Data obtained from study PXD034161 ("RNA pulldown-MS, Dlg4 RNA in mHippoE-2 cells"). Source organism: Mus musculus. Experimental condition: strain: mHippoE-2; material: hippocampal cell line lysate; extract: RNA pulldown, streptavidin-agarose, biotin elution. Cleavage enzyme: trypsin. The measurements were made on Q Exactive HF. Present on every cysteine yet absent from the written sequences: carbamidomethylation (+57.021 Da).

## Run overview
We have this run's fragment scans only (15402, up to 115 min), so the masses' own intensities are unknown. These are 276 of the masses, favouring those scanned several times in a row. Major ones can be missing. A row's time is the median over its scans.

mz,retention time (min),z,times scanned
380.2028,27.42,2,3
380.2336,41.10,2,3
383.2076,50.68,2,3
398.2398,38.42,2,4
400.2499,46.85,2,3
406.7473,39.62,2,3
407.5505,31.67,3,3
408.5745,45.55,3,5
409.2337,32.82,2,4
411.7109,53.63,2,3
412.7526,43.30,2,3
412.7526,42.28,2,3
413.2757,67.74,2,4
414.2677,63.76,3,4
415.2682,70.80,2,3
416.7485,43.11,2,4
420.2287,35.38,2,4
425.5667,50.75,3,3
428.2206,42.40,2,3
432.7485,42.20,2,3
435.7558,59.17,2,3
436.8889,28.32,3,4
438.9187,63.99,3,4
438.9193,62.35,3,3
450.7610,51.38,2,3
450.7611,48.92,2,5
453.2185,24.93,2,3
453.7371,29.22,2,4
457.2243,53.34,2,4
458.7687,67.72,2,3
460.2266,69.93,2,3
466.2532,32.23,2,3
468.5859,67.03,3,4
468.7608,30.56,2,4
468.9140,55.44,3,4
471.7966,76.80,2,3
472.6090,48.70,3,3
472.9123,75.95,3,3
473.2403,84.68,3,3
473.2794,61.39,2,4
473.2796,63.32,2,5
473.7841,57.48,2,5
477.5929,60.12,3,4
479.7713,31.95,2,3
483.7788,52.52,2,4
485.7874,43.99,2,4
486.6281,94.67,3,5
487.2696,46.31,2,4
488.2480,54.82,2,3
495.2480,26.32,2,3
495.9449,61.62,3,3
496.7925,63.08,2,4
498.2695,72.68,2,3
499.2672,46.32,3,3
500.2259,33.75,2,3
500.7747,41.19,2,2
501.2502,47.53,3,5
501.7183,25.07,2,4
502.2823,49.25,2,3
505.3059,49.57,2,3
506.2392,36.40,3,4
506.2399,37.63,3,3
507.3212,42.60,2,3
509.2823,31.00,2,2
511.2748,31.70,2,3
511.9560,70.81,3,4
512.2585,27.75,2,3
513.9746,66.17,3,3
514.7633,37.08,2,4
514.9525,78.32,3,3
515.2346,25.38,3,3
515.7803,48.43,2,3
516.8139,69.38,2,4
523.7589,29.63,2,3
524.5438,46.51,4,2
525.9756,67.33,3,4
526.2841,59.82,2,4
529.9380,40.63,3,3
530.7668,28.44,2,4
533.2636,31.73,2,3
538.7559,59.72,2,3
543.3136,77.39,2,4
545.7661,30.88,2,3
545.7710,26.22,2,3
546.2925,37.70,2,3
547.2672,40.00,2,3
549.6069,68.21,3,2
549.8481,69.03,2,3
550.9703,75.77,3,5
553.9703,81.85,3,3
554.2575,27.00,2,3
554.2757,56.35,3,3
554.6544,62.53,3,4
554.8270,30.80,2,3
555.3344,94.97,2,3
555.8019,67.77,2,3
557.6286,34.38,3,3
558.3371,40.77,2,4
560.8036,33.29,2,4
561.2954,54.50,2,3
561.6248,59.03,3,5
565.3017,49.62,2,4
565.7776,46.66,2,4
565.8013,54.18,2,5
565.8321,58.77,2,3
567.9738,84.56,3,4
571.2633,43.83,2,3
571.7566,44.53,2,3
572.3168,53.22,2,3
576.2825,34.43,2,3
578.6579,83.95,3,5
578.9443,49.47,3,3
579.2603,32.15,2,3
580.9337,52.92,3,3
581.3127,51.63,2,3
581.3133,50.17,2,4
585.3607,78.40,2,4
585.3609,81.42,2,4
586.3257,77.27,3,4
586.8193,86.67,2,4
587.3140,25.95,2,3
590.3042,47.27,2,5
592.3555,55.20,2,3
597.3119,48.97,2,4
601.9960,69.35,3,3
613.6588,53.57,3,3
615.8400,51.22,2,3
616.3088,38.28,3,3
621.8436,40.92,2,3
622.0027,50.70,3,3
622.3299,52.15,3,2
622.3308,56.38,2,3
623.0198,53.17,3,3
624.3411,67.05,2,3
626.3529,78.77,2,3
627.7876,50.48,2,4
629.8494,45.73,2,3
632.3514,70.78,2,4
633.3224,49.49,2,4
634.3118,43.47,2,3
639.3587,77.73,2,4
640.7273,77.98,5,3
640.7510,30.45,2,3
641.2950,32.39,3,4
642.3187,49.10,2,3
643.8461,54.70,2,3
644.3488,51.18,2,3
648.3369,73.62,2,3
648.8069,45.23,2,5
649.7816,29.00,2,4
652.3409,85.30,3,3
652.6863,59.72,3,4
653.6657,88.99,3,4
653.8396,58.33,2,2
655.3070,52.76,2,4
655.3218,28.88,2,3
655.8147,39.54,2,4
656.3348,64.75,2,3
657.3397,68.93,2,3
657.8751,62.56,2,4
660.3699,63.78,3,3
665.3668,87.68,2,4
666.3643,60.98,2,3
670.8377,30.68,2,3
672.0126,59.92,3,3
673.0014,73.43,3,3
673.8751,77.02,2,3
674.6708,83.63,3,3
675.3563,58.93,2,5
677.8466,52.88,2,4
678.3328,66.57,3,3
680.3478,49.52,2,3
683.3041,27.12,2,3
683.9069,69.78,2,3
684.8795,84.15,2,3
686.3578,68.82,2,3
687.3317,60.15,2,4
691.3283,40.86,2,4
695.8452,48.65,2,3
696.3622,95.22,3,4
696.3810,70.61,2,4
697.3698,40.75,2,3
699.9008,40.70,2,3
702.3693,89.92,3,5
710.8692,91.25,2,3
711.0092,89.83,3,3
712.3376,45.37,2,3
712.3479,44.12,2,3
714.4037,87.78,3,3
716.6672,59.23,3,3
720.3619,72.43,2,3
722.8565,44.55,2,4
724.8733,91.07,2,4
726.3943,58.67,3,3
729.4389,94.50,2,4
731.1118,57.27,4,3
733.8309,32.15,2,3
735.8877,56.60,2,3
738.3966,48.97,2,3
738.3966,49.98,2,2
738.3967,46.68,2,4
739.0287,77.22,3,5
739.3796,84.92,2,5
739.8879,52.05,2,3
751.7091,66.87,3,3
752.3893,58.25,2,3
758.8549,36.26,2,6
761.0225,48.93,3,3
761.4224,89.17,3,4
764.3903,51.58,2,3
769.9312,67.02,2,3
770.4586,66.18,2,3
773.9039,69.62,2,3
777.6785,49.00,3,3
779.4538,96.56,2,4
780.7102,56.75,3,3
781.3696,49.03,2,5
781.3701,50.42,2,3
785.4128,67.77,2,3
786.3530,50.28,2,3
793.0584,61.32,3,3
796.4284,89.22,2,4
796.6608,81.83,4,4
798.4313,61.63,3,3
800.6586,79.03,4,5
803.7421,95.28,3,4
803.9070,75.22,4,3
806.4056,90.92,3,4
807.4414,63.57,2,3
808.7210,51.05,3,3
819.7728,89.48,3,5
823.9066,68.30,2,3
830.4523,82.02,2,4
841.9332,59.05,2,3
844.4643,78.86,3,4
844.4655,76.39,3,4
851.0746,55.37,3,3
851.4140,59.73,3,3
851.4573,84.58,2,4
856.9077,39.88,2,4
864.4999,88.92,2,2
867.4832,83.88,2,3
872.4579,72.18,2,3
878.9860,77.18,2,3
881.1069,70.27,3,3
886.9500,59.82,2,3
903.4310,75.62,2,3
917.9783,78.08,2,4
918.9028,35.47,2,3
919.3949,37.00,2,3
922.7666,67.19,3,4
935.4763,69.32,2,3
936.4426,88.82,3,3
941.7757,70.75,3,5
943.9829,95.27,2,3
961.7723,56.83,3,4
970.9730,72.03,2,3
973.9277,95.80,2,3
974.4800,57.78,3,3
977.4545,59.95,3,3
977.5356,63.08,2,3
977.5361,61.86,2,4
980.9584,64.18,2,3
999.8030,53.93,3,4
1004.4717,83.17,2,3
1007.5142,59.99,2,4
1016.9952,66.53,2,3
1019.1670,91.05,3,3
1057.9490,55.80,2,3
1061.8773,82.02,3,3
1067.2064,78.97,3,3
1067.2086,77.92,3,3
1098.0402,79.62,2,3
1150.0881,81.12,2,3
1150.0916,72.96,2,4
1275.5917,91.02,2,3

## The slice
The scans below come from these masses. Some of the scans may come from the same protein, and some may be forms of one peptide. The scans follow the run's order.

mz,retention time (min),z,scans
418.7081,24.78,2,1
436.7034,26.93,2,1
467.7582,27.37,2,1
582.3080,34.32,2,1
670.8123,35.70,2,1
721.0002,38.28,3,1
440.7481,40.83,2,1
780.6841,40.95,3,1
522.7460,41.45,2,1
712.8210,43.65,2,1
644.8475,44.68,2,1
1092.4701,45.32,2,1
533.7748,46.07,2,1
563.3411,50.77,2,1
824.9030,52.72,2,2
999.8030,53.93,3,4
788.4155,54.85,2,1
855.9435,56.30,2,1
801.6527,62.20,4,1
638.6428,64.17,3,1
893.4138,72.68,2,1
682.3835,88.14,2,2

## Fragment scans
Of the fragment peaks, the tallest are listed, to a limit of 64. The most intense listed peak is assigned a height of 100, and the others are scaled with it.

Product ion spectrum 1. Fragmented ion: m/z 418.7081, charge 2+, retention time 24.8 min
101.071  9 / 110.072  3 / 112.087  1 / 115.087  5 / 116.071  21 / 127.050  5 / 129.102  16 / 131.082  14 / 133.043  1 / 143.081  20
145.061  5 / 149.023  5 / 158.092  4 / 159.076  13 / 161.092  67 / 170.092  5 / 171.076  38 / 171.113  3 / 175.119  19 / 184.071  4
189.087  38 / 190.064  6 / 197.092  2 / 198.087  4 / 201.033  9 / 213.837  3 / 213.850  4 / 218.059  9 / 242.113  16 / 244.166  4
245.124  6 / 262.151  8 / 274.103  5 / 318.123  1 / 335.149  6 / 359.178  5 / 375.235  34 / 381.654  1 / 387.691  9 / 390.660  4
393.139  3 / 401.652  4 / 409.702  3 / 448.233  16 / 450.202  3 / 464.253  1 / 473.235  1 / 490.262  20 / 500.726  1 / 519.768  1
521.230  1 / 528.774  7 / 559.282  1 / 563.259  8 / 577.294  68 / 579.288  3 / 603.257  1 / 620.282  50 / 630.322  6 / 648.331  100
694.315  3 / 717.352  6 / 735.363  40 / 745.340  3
Annotated peaks:
y1	175.12
y2	262.15
y3	375.24
y4	490.26
y5	577.29
y6	648.33
y7	735.36
b2	189.09
y1-NH3	158.09
y2-NH3	245.12
y4-NH3	473.24
y5-H2O	559.28
y6-H2O	630.32
y7-H2O	717.35
y7-H2O²⁺	359.18
b2-H2O	171.08
b3-H2O	242.11
a2	161.09
prec-H2O²⁺	409.70
internal SA-CO	131.08
internal SA	159.08
internal ASD	274.10
imm. R-NH3	112.09
Interpretation: TSASDLSR
Certainty: 99%
Lower-ranked matches: none found
Source protein: Rho GTPase-activating protein 21 (Arhgap21, Q6DFV3)

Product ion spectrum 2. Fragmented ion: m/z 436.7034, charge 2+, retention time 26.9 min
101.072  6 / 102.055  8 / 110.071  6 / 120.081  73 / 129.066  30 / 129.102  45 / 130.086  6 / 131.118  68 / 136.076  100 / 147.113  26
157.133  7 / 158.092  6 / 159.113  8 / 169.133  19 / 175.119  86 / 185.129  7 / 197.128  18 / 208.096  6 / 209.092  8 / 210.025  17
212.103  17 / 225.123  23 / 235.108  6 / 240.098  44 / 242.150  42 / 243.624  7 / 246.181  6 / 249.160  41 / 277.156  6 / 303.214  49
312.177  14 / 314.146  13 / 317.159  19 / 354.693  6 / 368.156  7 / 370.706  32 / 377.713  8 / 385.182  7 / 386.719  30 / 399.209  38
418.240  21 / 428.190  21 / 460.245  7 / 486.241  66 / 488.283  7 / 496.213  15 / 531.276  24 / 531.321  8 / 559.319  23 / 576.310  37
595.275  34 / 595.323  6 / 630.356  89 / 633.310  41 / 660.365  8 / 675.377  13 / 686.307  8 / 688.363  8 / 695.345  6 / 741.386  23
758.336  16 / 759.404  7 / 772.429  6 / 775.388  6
Annotated peaks:
y1	175.12
y2	312.18
y3	399.21
y4	486.24
y4²⁺	243.62
y5	633.31
y5²⁺	317.16
b2	240.10
y1-NH3	158.09
a2	212.10
prec-NH3²⁺	428.19
imm. Q	101.07
imm. H	110.07
imm. F	120.08
Interpretation: [Gln->pyro-Glu]-QQFSSHR
Certainty: 99%
Lower-ranked matches: none found
Source protein: Rho GTPase-activating protein 21 (Arhgap21, Q6DFV3)

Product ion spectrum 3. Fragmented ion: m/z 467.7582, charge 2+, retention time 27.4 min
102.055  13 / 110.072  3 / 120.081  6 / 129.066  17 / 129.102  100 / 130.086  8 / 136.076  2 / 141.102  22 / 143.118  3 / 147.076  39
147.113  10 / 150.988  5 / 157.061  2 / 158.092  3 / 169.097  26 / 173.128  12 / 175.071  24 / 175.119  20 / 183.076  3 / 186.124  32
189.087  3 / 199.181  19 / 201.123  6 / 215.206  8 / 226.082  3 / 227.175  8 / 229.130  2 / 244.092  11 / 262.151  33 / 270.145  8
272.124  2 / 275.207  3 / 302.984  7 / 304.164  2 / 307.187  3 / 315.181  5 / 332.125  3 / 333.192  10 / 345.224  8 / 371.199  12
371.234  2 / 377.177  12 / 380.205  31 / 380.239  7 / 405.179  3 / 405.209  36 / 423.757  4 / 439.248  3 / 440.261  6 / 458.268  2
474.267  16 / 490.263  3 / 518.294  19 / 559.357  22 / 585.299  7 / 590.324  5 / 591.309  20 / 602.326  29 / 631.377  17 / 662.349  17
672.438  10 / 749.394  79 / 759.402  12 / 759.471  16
Annotated peaks:
y1	175.12
y3	345.22
y4	474.27
y5	602.33
y6	749.39
y7²⁺	439.25
b2	186.12
b3	333.19
y1-NH3	158.09
y2-NH3	229.13
y5-NH3	585.30
b2-NH3	169.10
b3-H2O	315.18
internal FQE	405.18
imm. E	102.06
imm. F	120.08
Interpretation: GKFQEVAR
Certainty: 99%
Lower-ranked matches: none found
Source protein: Rho GTPase-activating protein 21 (Arhgap21, Q6DFV3)

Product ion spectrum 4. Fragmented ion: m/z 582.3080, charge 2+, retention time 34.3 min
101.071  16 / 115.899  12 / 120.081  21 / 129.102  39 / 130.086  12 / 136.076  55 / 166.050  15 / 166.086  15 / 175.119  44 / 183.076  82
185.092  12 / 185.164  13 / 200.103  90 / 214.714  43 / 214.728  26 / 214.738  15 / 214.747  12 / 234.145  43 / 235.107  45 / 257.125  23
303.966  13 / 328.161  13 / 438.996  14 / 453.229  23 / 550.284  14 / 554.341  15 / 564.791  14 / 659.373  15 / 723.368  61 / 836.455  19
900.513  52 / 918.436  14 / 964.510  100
Annotated peaks:
y2	234.15
y7	723.37
y8	836.46
y10	964.51
b2	200.10
b3	257.13
b4	328.16
y1-H2O	129.10
y1-NH3	130.09
y7-CH4SO	659.37
y10-CH4SO	900.51
b2-NH3	183.08
imm. Q	101.07
Interpretation: AQGAIAM[Oxidation]ASISK
Certainty: 90%
Lower-ranked matches: none found
Source protein: Proteasome adapter and scaffold protein ECM29 (Ecpas, Q6PDI5)

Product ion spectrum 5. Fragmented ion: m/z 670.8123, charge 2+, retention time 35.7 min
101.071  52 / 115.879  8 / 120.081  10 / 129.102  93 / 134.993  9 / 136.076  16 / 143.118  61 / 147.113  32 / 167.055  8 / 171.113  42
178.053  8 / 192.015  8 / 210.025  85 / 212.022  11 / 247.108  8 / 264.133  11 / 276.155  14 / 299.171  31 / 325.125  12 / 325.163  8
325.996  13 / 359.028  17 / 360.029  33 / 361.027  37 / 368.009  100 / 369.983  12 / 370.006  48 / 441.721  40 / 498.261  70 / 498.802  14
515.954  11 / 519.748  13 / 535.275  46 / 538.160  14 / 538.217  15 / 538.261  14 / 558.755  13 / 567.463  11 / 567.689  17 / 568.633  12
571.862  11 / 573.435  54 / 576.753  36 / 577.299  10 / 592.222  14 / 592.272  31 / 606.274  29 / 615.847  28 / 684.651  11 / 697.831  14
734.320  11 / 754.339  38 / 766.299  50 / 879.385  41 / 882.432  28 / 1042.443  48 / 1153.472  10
Annotated peaks:
y1	147.11
y2	276.16
y5	606.27
y6	766.30
y7	879.39
y8	1042.44
b2	171.11
b3	299.17
y1-H2O	129.10
y9-NH3	1153.47
y9-H2O²⁺	576.75
a2	143.12
imm. Q	101.07
imm. Y	136.08
Interpretation: AVQYLCSQDEK
Certainty: 99%
Lower-ranked matches: none found
Source protein: Plakophilin-1 (Pkp1, P97350)

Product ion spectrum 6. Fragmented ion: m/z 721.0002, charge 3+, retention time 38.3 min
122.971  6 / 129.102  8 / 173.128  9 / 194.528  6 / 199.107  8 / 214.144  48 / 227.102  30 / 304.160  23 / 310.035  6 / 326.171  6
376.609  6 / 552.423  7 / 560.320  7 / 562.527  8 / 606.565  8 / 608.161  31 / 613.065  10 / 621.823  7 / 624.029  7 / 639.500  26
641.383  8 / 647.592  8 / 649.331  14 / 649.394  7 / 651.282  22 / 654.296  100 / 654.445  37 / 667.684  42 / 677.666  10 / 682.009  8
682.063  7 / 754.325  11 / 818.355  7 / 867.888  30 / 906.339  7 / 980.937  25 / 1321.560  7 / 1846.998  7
Annotated peaks:
y2	304.16
y8	906.34
y14²⁺	754.33
y15²⁺	818.36
y16²⁺	867.89
y18²⁺	980.94
y18³⁺	654.30
a2	173.13
Interpretation: LSPEVQSVAESKGDEADDER
Certainty: 90%
Lower-ranked matches: none found
Source protein: Rho GTPase-activating protein 21 (Arhgap21, Q6DFV3)

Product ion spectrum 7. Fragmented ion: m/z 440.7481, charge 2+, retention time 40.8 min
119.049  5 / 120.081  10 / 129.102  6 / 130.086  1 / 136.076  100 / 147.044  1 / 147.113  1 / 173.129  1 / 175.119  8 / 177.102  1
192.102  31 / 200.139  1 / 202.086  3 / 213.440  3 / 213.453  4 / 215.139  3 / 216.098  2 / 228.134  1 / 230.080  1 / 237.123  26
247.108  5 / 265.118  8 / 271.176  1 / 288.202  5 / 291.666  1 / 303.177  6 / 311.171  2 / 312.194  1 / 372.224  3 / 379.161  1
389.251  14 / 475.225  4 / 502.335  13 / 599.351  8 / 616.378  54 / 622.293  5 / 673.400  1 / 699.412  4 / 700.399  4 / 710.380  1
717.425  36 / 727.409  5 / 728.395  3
Annotated peaks:
y1	175.12
y2	288.20
y3	389.25
y4	502.34
y5	616.38
y6	717.43
b2	265.12
b3	379.16
y2-NH3	271.18
y3-NH3	372.22
y5-NH3	599.35
y6-H2O	699.41
y6-NH3	700.40
b2-H2O	247.11
a2	237.12
internal NL-CO	200.14
internal LT	215.14
internal TN	216.10
internal NL	228.13
imm. Y	136.08
Interpretation: YTNLTLR
Certainty: 99%
Lower-ranked matches: none found
Source protein: WD repeat-containing protein 1 (Wdr1, O88342)

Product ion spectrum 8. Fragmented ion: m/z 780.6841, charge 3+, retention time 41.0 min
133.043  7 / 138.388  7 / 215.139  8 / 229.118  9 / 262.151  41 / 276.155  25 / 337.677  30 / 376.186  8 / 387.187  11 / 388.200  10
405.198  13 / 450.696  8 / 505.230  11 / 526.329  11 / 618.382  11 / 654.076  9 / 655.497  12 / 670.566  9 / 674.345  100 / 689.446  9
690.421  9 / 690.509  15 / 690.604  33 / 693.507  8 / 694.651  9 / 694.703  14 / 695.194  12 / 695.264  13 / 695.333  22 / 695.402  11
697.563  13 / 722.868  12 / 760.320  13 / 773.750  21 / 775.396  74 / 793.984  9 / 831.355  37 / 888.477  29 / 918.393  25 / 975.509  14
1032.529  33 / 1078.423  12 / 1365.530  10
Annotated peaks:
y2	262.15
y6	674.35
y6²⁺	337.68
y7	775.40
y7²⁺	388.20
y8	888.48
y9	975.51
y10	1032.53
b7	760.32
b8	831.36
b9	918.39
b10	1078.42
b13	1365.53
b9-H2O²⁺	450.70
internal LT	215.14
internal LD	229.12
internal EGSL	387.19
imm. C(cam)	133.04
Interpretation: RNSEGSEASCTEGSLTPSLDSR
Certainty: 90%
Lower-ranked matches: none found
Source protein: Rho GTPase-activating protein 21 (Arhgap21, Q6DFV3)

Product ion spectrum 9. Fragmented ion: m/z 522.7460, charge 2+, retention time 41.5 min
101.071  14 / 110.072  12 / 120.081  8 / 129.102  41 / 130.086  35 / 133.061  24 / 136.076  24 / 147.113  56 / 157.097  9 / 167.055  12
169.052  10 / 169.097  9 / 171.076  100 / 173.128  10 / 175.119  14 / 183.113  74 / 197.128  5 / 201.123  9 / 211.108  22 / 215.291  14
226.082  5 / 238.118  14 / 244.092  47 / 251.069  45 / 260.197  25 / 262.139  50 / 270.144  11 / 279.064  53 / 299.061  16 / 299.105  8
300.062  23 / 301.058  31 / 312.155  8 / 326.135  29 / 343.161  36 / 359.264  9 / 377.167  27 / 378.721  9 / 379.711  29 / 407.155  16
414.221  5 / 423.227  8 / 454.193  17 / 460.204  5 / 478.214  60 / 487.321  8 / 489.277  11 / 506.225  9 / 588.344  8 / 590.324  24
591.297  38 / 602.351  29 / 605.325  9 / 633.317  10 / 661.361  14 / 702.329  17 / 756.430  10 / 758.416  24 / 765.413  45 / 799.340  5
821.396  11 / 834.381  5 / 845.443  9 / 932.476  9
Annotated peaks: none made
Interpretation: not identified

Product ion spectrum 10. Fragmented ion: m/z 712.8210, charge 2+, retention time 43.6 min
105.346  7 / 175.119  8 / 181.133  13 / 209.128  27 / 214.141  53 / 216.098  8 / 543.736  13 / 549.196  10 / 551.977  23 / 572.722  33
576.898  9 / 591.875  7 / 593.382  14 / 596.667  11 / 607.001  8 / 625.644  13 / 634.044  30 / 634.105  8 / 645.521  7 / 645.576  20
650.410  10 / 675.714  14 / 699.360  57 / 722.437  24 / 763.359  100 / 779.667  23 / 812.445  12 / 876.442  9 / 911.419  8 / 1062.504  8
Annotated peaks:
y1	175.12
y6	763.36
y7	876.44
y9	1062.50
b2	216.10
b5	549.20
y6-CH4SO	699.36
y7-CH4SO	812.45
Interpretation: NTM[Oxidation]DALPACM[Oxidation]LR
Certainty: 90%
Lower-ranked matches: none found
Source protein: Thymidine kinase, cytosolic (Tk1, P04184)

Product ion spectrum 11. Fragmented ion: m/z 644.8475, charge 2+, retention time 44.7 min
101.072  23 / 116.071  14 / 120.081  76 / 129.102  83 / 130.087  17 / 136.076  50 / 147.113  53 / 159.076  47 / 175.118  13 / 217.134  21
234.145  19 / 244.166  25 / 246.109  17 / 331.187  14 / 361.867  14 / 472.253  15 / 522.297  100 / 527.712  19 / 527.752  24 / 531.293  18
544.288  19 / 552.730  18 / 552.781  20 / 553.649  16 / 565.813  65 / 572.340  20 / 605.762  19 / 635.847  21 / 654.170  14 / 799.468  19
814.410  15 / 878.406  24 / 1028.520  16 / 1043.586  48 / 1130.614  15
Annotated peaks:
y1	147.11
y2	244.17
y5	572.34
y7	799.47
y9	1043.59
y9²⁺	522.30
y10	1130.61
y10²⁺	565.81
b2	159.08
b3	246.11
y1-H2O	129.10
y1-NH3	130.09
prec-H2O²⁺	635.85
internal PFNL	472.25
imm. F	120.08
Interpretation: SASPFNLAEKPK
Certainty: 99%
Lower-ranked matches: none found
Source protein: Proteasome adapter and scaffold protein ECM29 (Ecpas, Q6PDI5)

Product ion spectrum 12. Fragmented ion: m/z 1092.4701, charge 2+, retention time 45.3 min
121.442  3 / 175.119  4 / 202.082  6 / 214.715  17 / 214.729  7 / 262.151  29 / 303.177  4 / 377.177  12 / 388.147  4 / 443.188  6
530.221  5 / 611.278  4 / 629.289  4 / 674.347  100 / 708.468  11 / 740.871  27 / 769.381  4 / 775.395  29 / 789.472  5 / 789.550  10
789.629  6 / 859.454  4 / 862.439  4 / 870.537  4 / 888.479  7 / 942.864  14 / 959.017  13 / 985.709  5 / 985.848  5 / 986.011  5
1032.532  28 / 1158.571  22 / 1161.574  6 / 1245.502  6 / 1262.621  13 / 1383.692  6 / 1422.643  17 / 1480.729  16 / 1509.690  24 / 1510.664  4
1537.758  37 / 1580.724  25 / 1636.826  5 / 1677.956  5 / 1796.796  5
Compared with scan 8, this peptide measures about 156.10 Da lighter. The peaks in common include that scan's y2, y6, y7, y8 and y10.
Annotated peaks:
y1	175.12
y2	262.15
y3	377.18
y6	674.35
y7	775.40
y8	888.48
y10	1032.53
y11	1161.57
y12	1262.62
y13	1422.64
y14	1509.69
y15	1580.72
y17	1796.80
b2	202.08
b4	388.15
Interpretation: NSEGSEASCTEGSLTPSLDSR
Certainty: 99%
Lower-ranked matches: none found
Source protein: Rho GTPase-activating protein 21 (Arhgap21, Q6DFV3)

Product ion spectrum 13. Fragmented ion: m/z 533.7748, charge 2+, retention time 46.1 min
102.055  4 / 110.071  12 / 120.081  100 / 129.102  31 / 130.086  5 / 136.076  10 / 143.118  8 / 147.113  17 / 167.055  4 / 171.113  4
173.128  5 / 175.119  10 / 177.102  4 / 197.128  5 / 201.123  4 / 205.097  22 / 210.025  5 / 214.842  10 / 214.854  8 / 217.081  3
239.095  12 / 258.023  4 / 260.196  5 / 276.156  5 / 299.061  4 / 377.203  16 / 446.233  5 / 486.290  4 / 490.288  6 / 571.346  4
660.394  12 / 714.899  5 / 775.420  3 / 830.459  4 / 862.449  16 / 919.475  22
Annotated peaks:
y1	147.11
y2	276.16
y3	377.20
y4	490.29
y6	660.39
y7	775.42
y8	862.45
y9	919.48
b2	205.10
y1-H2O	129.10
y1-NH3	130.09
a2	177.10
internal GL-CO	143.12
internal GL	171.11
imm. E	102.06
imm. F	120.08
Interpretation: FGSDGLITEK
Certainty: 99%
Lower-ranked matches: none found
Source protein: CDK5 regulatory subunit-associated protein 2 (Cdk5rap2, Q8K389)

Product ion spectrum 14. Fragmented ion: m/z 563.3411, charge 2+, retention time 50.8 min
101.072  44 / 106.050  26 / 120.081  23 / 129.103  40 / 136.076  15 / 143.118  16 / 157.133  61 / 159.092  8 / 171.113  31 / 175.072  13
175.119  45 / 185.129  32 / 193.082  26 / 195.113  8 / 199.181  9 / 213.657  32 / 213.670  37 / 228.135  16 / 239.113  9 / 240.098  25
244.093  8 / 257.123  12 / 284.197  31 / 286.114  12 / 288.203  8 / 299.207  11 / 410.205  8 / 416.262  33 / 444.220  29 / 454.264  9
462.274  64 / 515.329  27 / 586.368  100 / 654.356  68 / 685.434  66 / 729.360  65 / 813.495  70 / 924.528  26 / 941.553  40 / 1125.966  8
Annotated peaks:
y1	175.12
y2	288.20
y3	416.26
y4	515.33
y5	586.37
y6	685.43
y7	813.50
y8	941.55
b2	185.13
y8-NH3	924.53
a2	157.13
internal VA-CO	143.12
internal VA	171.11
internal QV	228.14
internal QQ	257.12
imm. Q	101.07
Interpretation: ALQQVAVQLR
Certainty: 99%
Lower-ranked matches: none found
Source protein: CDK5 regulatory subunit-associated protein 2 (Cdk5rap2, Q8K389)

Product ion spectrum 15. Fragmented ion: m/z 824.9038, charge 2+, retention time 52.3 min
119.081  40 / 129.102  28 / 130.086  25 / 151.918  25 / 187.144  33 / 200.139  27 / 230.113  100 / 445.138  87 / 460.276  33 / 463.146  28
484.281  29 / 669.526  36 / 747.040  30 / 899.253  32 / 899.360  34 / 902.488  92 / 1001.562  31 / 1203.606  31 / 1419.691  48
Annotated peaks:
y4	460.28
y8	902.49
y9	1001.56
y11	1203.61
y13	1419.69
b2	230.11
y1-H2O	129.10
y1-NH3	130.09
Interpretation: TQDTDSVSNLQAELK
Certainty: 90%
Lower-ranked matches: none found
Source protein: CDK5 regulatory subunit-associated protein 2 (Cdk5rap2, Q8K389)

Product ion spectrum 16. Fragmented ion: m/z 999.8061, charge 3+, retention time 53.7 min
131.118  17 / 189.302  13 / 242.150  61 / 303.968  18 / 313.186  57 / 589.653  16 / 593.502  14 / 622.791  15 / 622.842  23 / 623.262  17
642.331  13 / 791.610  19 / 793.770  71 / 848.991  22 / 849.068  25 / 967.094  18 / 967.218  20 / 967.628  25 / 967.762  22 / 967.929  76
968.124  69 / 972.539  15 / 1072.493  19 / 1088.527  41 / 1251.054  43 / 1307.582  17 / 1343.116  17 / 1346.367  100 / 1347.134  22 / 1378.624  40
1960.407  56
Annotated peaks:
y12	1088.53
y26²⁺	1251.05
y27²⁺	1307.58
y28²⁺	1343.12
y29²⁺	1378.62
b2	242.15
b3	313.19
Interpretation: LQAALDNEAGGRPAM[Oxidation]EPGN[Deamidated]GSLDLGGDAAGR
Certainty: 50%
Lower-ranked matches: LQAALDN[Deamidated]EAGGRPAM[Oxidation]EPGNGSLDLGGDAAGR (prob. 5%)
The peaks do not settle the modification site.
Source protein: Heterogeneous nuclear ribonucleoprotein U (Hnrnpu, Q8VEK3), if the peptide is right

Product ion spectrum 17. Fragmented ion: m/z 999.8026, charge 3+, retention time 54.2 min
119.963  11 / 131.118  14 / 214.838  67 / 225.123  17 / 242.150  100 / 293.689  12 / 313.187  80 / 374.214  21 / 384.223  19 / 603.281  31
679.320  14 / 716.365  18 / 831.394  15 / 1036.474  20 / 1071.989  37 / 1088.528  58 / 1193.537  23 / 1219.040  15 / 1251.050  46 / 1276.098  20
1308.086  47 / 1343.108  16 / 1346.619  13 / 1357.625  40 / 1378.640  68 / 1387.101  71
Annotated peaks:
y4	374.21
y7	603.28
y8	716.37
y9	831.39
y12	1088.53
y15	1357.63
y15²⁺	679.32
y22²⁺	1036.47
y23²⁺	1071.99
y25²⁺	1193.54
y26²⁺	1251.05
y28²⁺	1343.11
y29²⁺	1378.64
b2	242.15
b3	313.19
b4	384.22
b2-NH3	225.12
Interpretation: LQAALDNEAGGRPAM[Oxidation]EPGN[Deamidated]GSLDLGGDAAGR
Certainty: 85%
Lower-ranked matches: none found
Source protein: Heterogeneous nuclear ribonucleoprotein U (Hnrnpu, Q8VEK3)

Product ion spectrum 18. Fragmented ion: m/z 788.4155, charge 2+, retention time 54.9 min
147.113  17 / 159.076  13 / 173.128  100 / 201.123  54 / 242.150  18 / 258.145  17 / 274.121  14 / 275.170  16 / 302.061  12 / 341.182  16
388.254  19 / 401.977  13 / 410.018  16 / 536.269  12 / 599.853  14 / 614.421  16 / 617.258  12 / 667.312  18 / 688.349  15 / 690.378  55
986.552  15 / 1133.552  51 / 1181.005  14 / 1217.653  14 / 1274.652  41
Annotated peaks:
y1	147.11
y2	275.17
y3	388.25
y5	614.42
y8	986.55
y12	1274.65
y13²⁺	688.35
b2	201.12
y2-NH3	258.15
b4-H2O	341.18
a2	173.13
internal TG	159.08
internal LQ	242.15
Interpretation: SLTGSGSQEDLLLQK
Certainty: 99%
Lower-ranked matches: none found
Source protein: CDK5 regulatory subunit-associated protein 2 (Cdk5rap2, Q8K389)

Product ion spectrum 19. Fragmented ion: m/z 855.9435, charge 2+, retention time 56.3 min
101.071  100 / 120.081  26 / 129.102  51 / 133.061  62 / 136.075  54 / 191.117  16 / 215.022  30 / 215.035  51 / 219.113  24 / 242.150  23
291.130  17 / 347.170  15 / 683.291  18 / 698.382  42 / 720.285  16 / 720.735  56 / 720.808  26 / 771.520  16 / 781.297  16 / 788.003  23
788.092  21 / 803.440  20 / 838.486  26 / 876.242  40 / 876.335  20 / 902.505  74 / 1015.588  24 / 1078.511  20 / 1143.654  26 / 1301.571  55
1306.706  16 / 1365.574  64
Annotated peaks:
y1	133.06
y3	291.13
b7	803.44
b8	902.51
b9	1015.59
b10	1143.65
b11	1306.71
imm. Q	101.07
imm. F	120.08
imm. Y	136.08
Interpretation: KLFASQQVLQYNSAN
Certainty: 99%
Lower-ranked matches: none found
Source protein: Thymidine kinase, cytosolic (Tk1, P04184)

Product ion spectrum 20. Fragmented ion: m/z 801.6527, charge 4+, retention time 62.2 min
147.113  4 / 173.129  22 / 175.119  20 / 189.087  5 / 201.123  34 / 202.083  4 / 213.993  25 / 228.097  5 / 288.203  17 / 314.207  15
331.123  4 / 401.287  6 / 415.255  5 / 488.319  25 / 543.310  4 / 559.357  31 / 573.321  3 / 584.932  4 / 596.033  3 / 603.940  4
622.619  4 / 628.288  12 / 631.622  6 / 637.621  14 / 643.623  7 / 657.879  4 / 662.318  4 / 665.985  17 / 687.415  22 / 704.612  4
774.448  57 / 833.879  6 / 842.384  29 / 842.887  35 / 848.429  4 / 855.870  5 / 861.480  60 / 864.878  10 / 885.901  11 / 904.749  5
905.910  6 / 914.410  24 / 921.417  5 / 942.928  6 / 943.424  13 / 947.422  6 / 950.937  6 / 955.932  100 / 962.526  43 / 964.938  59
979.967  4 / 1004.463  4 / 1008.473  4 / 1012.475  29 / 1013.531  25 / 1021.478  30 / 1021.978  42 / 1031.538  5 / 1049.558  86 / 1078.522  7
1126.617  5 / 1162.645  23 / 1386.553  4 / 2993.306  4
Annotated peaks:
y1	175.12
y2	288.20
y3	401.29
y4	488.32
y5	559.36
y6	687.42
y7	774.45
y8	861.48
y9	962.53
y10	1049.56
y11	1162.65
b2	201.12
b3	314.21
b4	415.26
b5	543.31
b11²⁺	662.32
b15²⁺	842.38
b16²⁺	885.90
b17²⁺	914.41
b18²⁺	964.94
b18³⁺	643.62
b19²⁺	1021.48
y10-H2O	1031.54
b15-NH3²⁺	833.88
b18-H2O²⁺	955.93
b19-H2O²⁺	1012.48
a2	173.13
internal ST	189.09
b15²⁺ M+1	842.89
b19²⁺ M+1	1021.98
Interpretation: SLLTQKPHCEETGSDSGTLLSTSSQASLLR
Certainty: 99%
Lower-ranked matches: none found
Source protein: Rho GTPase-activating protein 21 (Arhgap21, Q6DFV3)

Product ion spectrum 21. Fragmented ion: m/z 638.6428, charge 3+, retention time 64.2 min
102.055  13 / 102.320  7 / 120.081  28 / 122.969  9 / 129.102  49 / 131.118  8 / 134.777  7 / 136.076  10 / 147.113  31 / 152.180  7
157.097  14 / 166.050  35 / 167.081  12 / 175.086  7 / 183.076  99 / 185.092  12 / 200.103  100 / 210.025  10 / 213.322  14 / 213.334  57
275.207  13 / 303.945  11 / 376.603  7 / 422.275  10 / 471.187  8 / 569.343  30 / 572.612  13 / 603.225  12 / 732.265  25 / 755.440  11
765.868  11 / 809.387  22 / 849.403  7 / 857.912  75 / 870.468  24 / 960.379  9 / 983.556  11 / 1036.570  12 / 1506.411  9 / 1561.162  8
Annotated peaks:
y1	147.11
y2	275.21
y3	422.28
y4	569.34
y6	755.44
y7	870.47
y8	983.56
y13²⁺	765.87
y14²⁺	809.39
y15²⁺	857.91
b2	200.10
y1-H2O	129.10
y15-NH3²⁺	849.40
b2-NH3	183.08
internal PS-CO	157.10
internal PS-H2O	167.08
internal PS	185.09
internal PSSSED	603.23
imm. E	102.06
imm. F	120.08
Interpretation: AQPSSSEDELDSVFFKK
Certainty: 99%
Lower-ranked matches: none found
Source protein: Rho GTPase-activating protein 21 (Arhgap21, Q6DFV3)

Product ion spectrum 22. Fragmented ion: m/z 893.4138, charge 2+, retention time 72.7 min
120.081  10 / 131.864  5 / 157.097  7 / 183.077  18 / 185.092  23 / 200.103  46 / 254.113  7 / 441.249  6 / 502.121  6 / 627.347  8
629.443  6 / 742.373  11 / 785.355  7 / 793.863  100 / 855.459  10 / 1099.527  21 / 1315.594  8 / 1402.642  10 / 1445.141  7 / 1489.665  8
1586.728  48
Compared with scan 21, the neutral mass is about 128.09 Da lighter. Shared peaks include scan 21's b2. Shifted by that mass, divided by the ion's charge: that scan's y4 to 441.25 (y3 here), y6 to 627.35 (y5 here), y7 to 742.37 (y6 here), y8 to 855.46 (y7 here), y15²⁺ to 793.86 (y14²⁺ here).
Annotated peaks:
y3	441.25
y5	627.35
y6	742.37
y7	855.46
y9	1099.53
y11	1315.59
y12	1402.64
y13	1489.67
y14	1586.73
y14²⁺	793.86
b2	200.10
y14-NH3²⁺	785.36
b2-NH3	183.08
internal PS-CO	157.10
internal PS	185.09
imm. F	120.08
Interpretation: AQPSSSEDELDSVFFK
Certainty: 99%
Lower-ranked matches: none found
Source protein: Rho GTPase-activating protein 21 (Arhgap21, Q6DFV3)

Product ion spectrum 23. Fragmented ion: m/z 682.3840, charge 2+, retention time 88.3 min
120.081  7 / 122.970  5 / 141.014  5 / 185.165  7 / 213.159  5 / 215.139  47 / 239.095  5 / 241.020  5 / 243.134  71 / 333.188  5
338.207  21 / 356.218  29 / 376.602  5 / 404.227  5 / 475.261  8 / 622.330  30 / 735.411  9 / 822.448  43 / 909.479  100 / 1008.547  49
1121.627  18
Annotated peaks:
y3	333.19
y4	404.23
y5	475.26
y6	622.33
y7	735.41
y8	822.45
y9	909.48
y10	1008.55
y11	1121.63
b2	243.13
b3	356.22
b3-H2O	338.21
a2	215.14
internal LV-CO	185.17
internal LV	213.16
imm. F	120.08
Interpretation: ELLVSSIFAAASR
Certainty: 99%
Lower-ranked matches: none found
Source protein: Rho GTPase-activating protein 21 (Arhgap21, Q6DFV3)

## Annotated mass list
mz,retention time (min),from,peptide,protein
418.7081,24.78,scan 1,TSASDLSR,Arhgap21
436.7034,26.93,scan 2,[Gln->pyro-Glu]-QQFSSHR,Arhgap21
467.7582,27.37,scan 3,GKFQEVAR,Arhgap21
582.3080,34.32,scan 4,AQGAIAM[Oxidation]ASISK,Ecpas
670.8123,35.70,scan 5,AVQYLCSQDEK,Pkp1
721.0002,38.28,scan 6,LSPEVQSVAESKGDEADDER,Arhgap21
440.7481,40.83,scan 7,YTNLTLR,Wdr1
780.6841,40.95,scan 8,RNSEGSEASCTEGSLTPSLDSR,Arhgap21
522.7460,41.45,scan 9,unassigned,-
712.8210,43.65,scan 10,NTM[Oxidation]DALPACM[Oxidation]LR,Tk1
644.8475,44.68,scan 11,SASPFNLAEKPK,Ecpas
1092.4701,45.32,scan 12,NSEGSEASCTEGSLTPSLDSR,Arhgap21
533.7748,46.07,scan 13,FGSDGLITEK,Cdk5rap2
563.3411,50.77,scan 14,ALQQVAVQLR,Cdk5rap2
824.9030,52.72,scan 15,TQDTDSVSNLQAELK,Cdk5rap2
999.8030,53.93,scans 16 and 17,LQAALDNEAGGRPAM[Oxidation]EPGN[Deamidated]GSLDLGGDAAGR,Hnrnpu
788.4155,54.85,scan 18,SLTGSGSQEDLLLQK,Cdk5rap2
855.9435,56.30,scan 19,KLFASQQVLQYNSAN,Tk1
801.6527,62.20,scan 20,SLLTQKPHCEETGSDSGTLLSTSSQASLLR,Arhgap21
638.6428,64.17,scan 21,AQPSSSEDELDSVFFKK,Arhgap21
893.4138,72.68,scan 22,AQPSSSEDELDSVFFK,Arhgap21
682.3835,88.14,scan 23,ELLVSSIFAAASR,Arhgap21

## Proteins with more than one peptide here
- Scans 1, 2, 3, 6, 8, 12, 20, 21, 22 and 23: 10 peptides of Rho GTPase-activating protein 21 (Arhgap21, Q6DFV3). These scans cover residues 1401-1413, 1422-1438, 1518-1547, 1591-1610, 1643-1650, 1654-1675, 1677-1683 and 1847-1854 of its 1945 residues.
- Scans 4 and 11: 2 peptides of Proteasome adapter and scaffold protein ECM29 (Ecpas, Q6PDI5). These scans cover residues 151-162 and 1540-1551 of its 1840 residues.
- Scans 10 and 19: 2 peptides of Thymidine kinase, cytosolic (Tk1, P04184). These scans cover residues 71-82 and 219-233 of its 233 residues.
- Scans 13, 14, 15 and 18: 4 peptides of CDK5 regulatory subunit-associated protein 2 (Cdk5rap2, Q8K389). These scans cover residues 479-493, 516-525, 566-580 and 822-831 of its 1822 residues.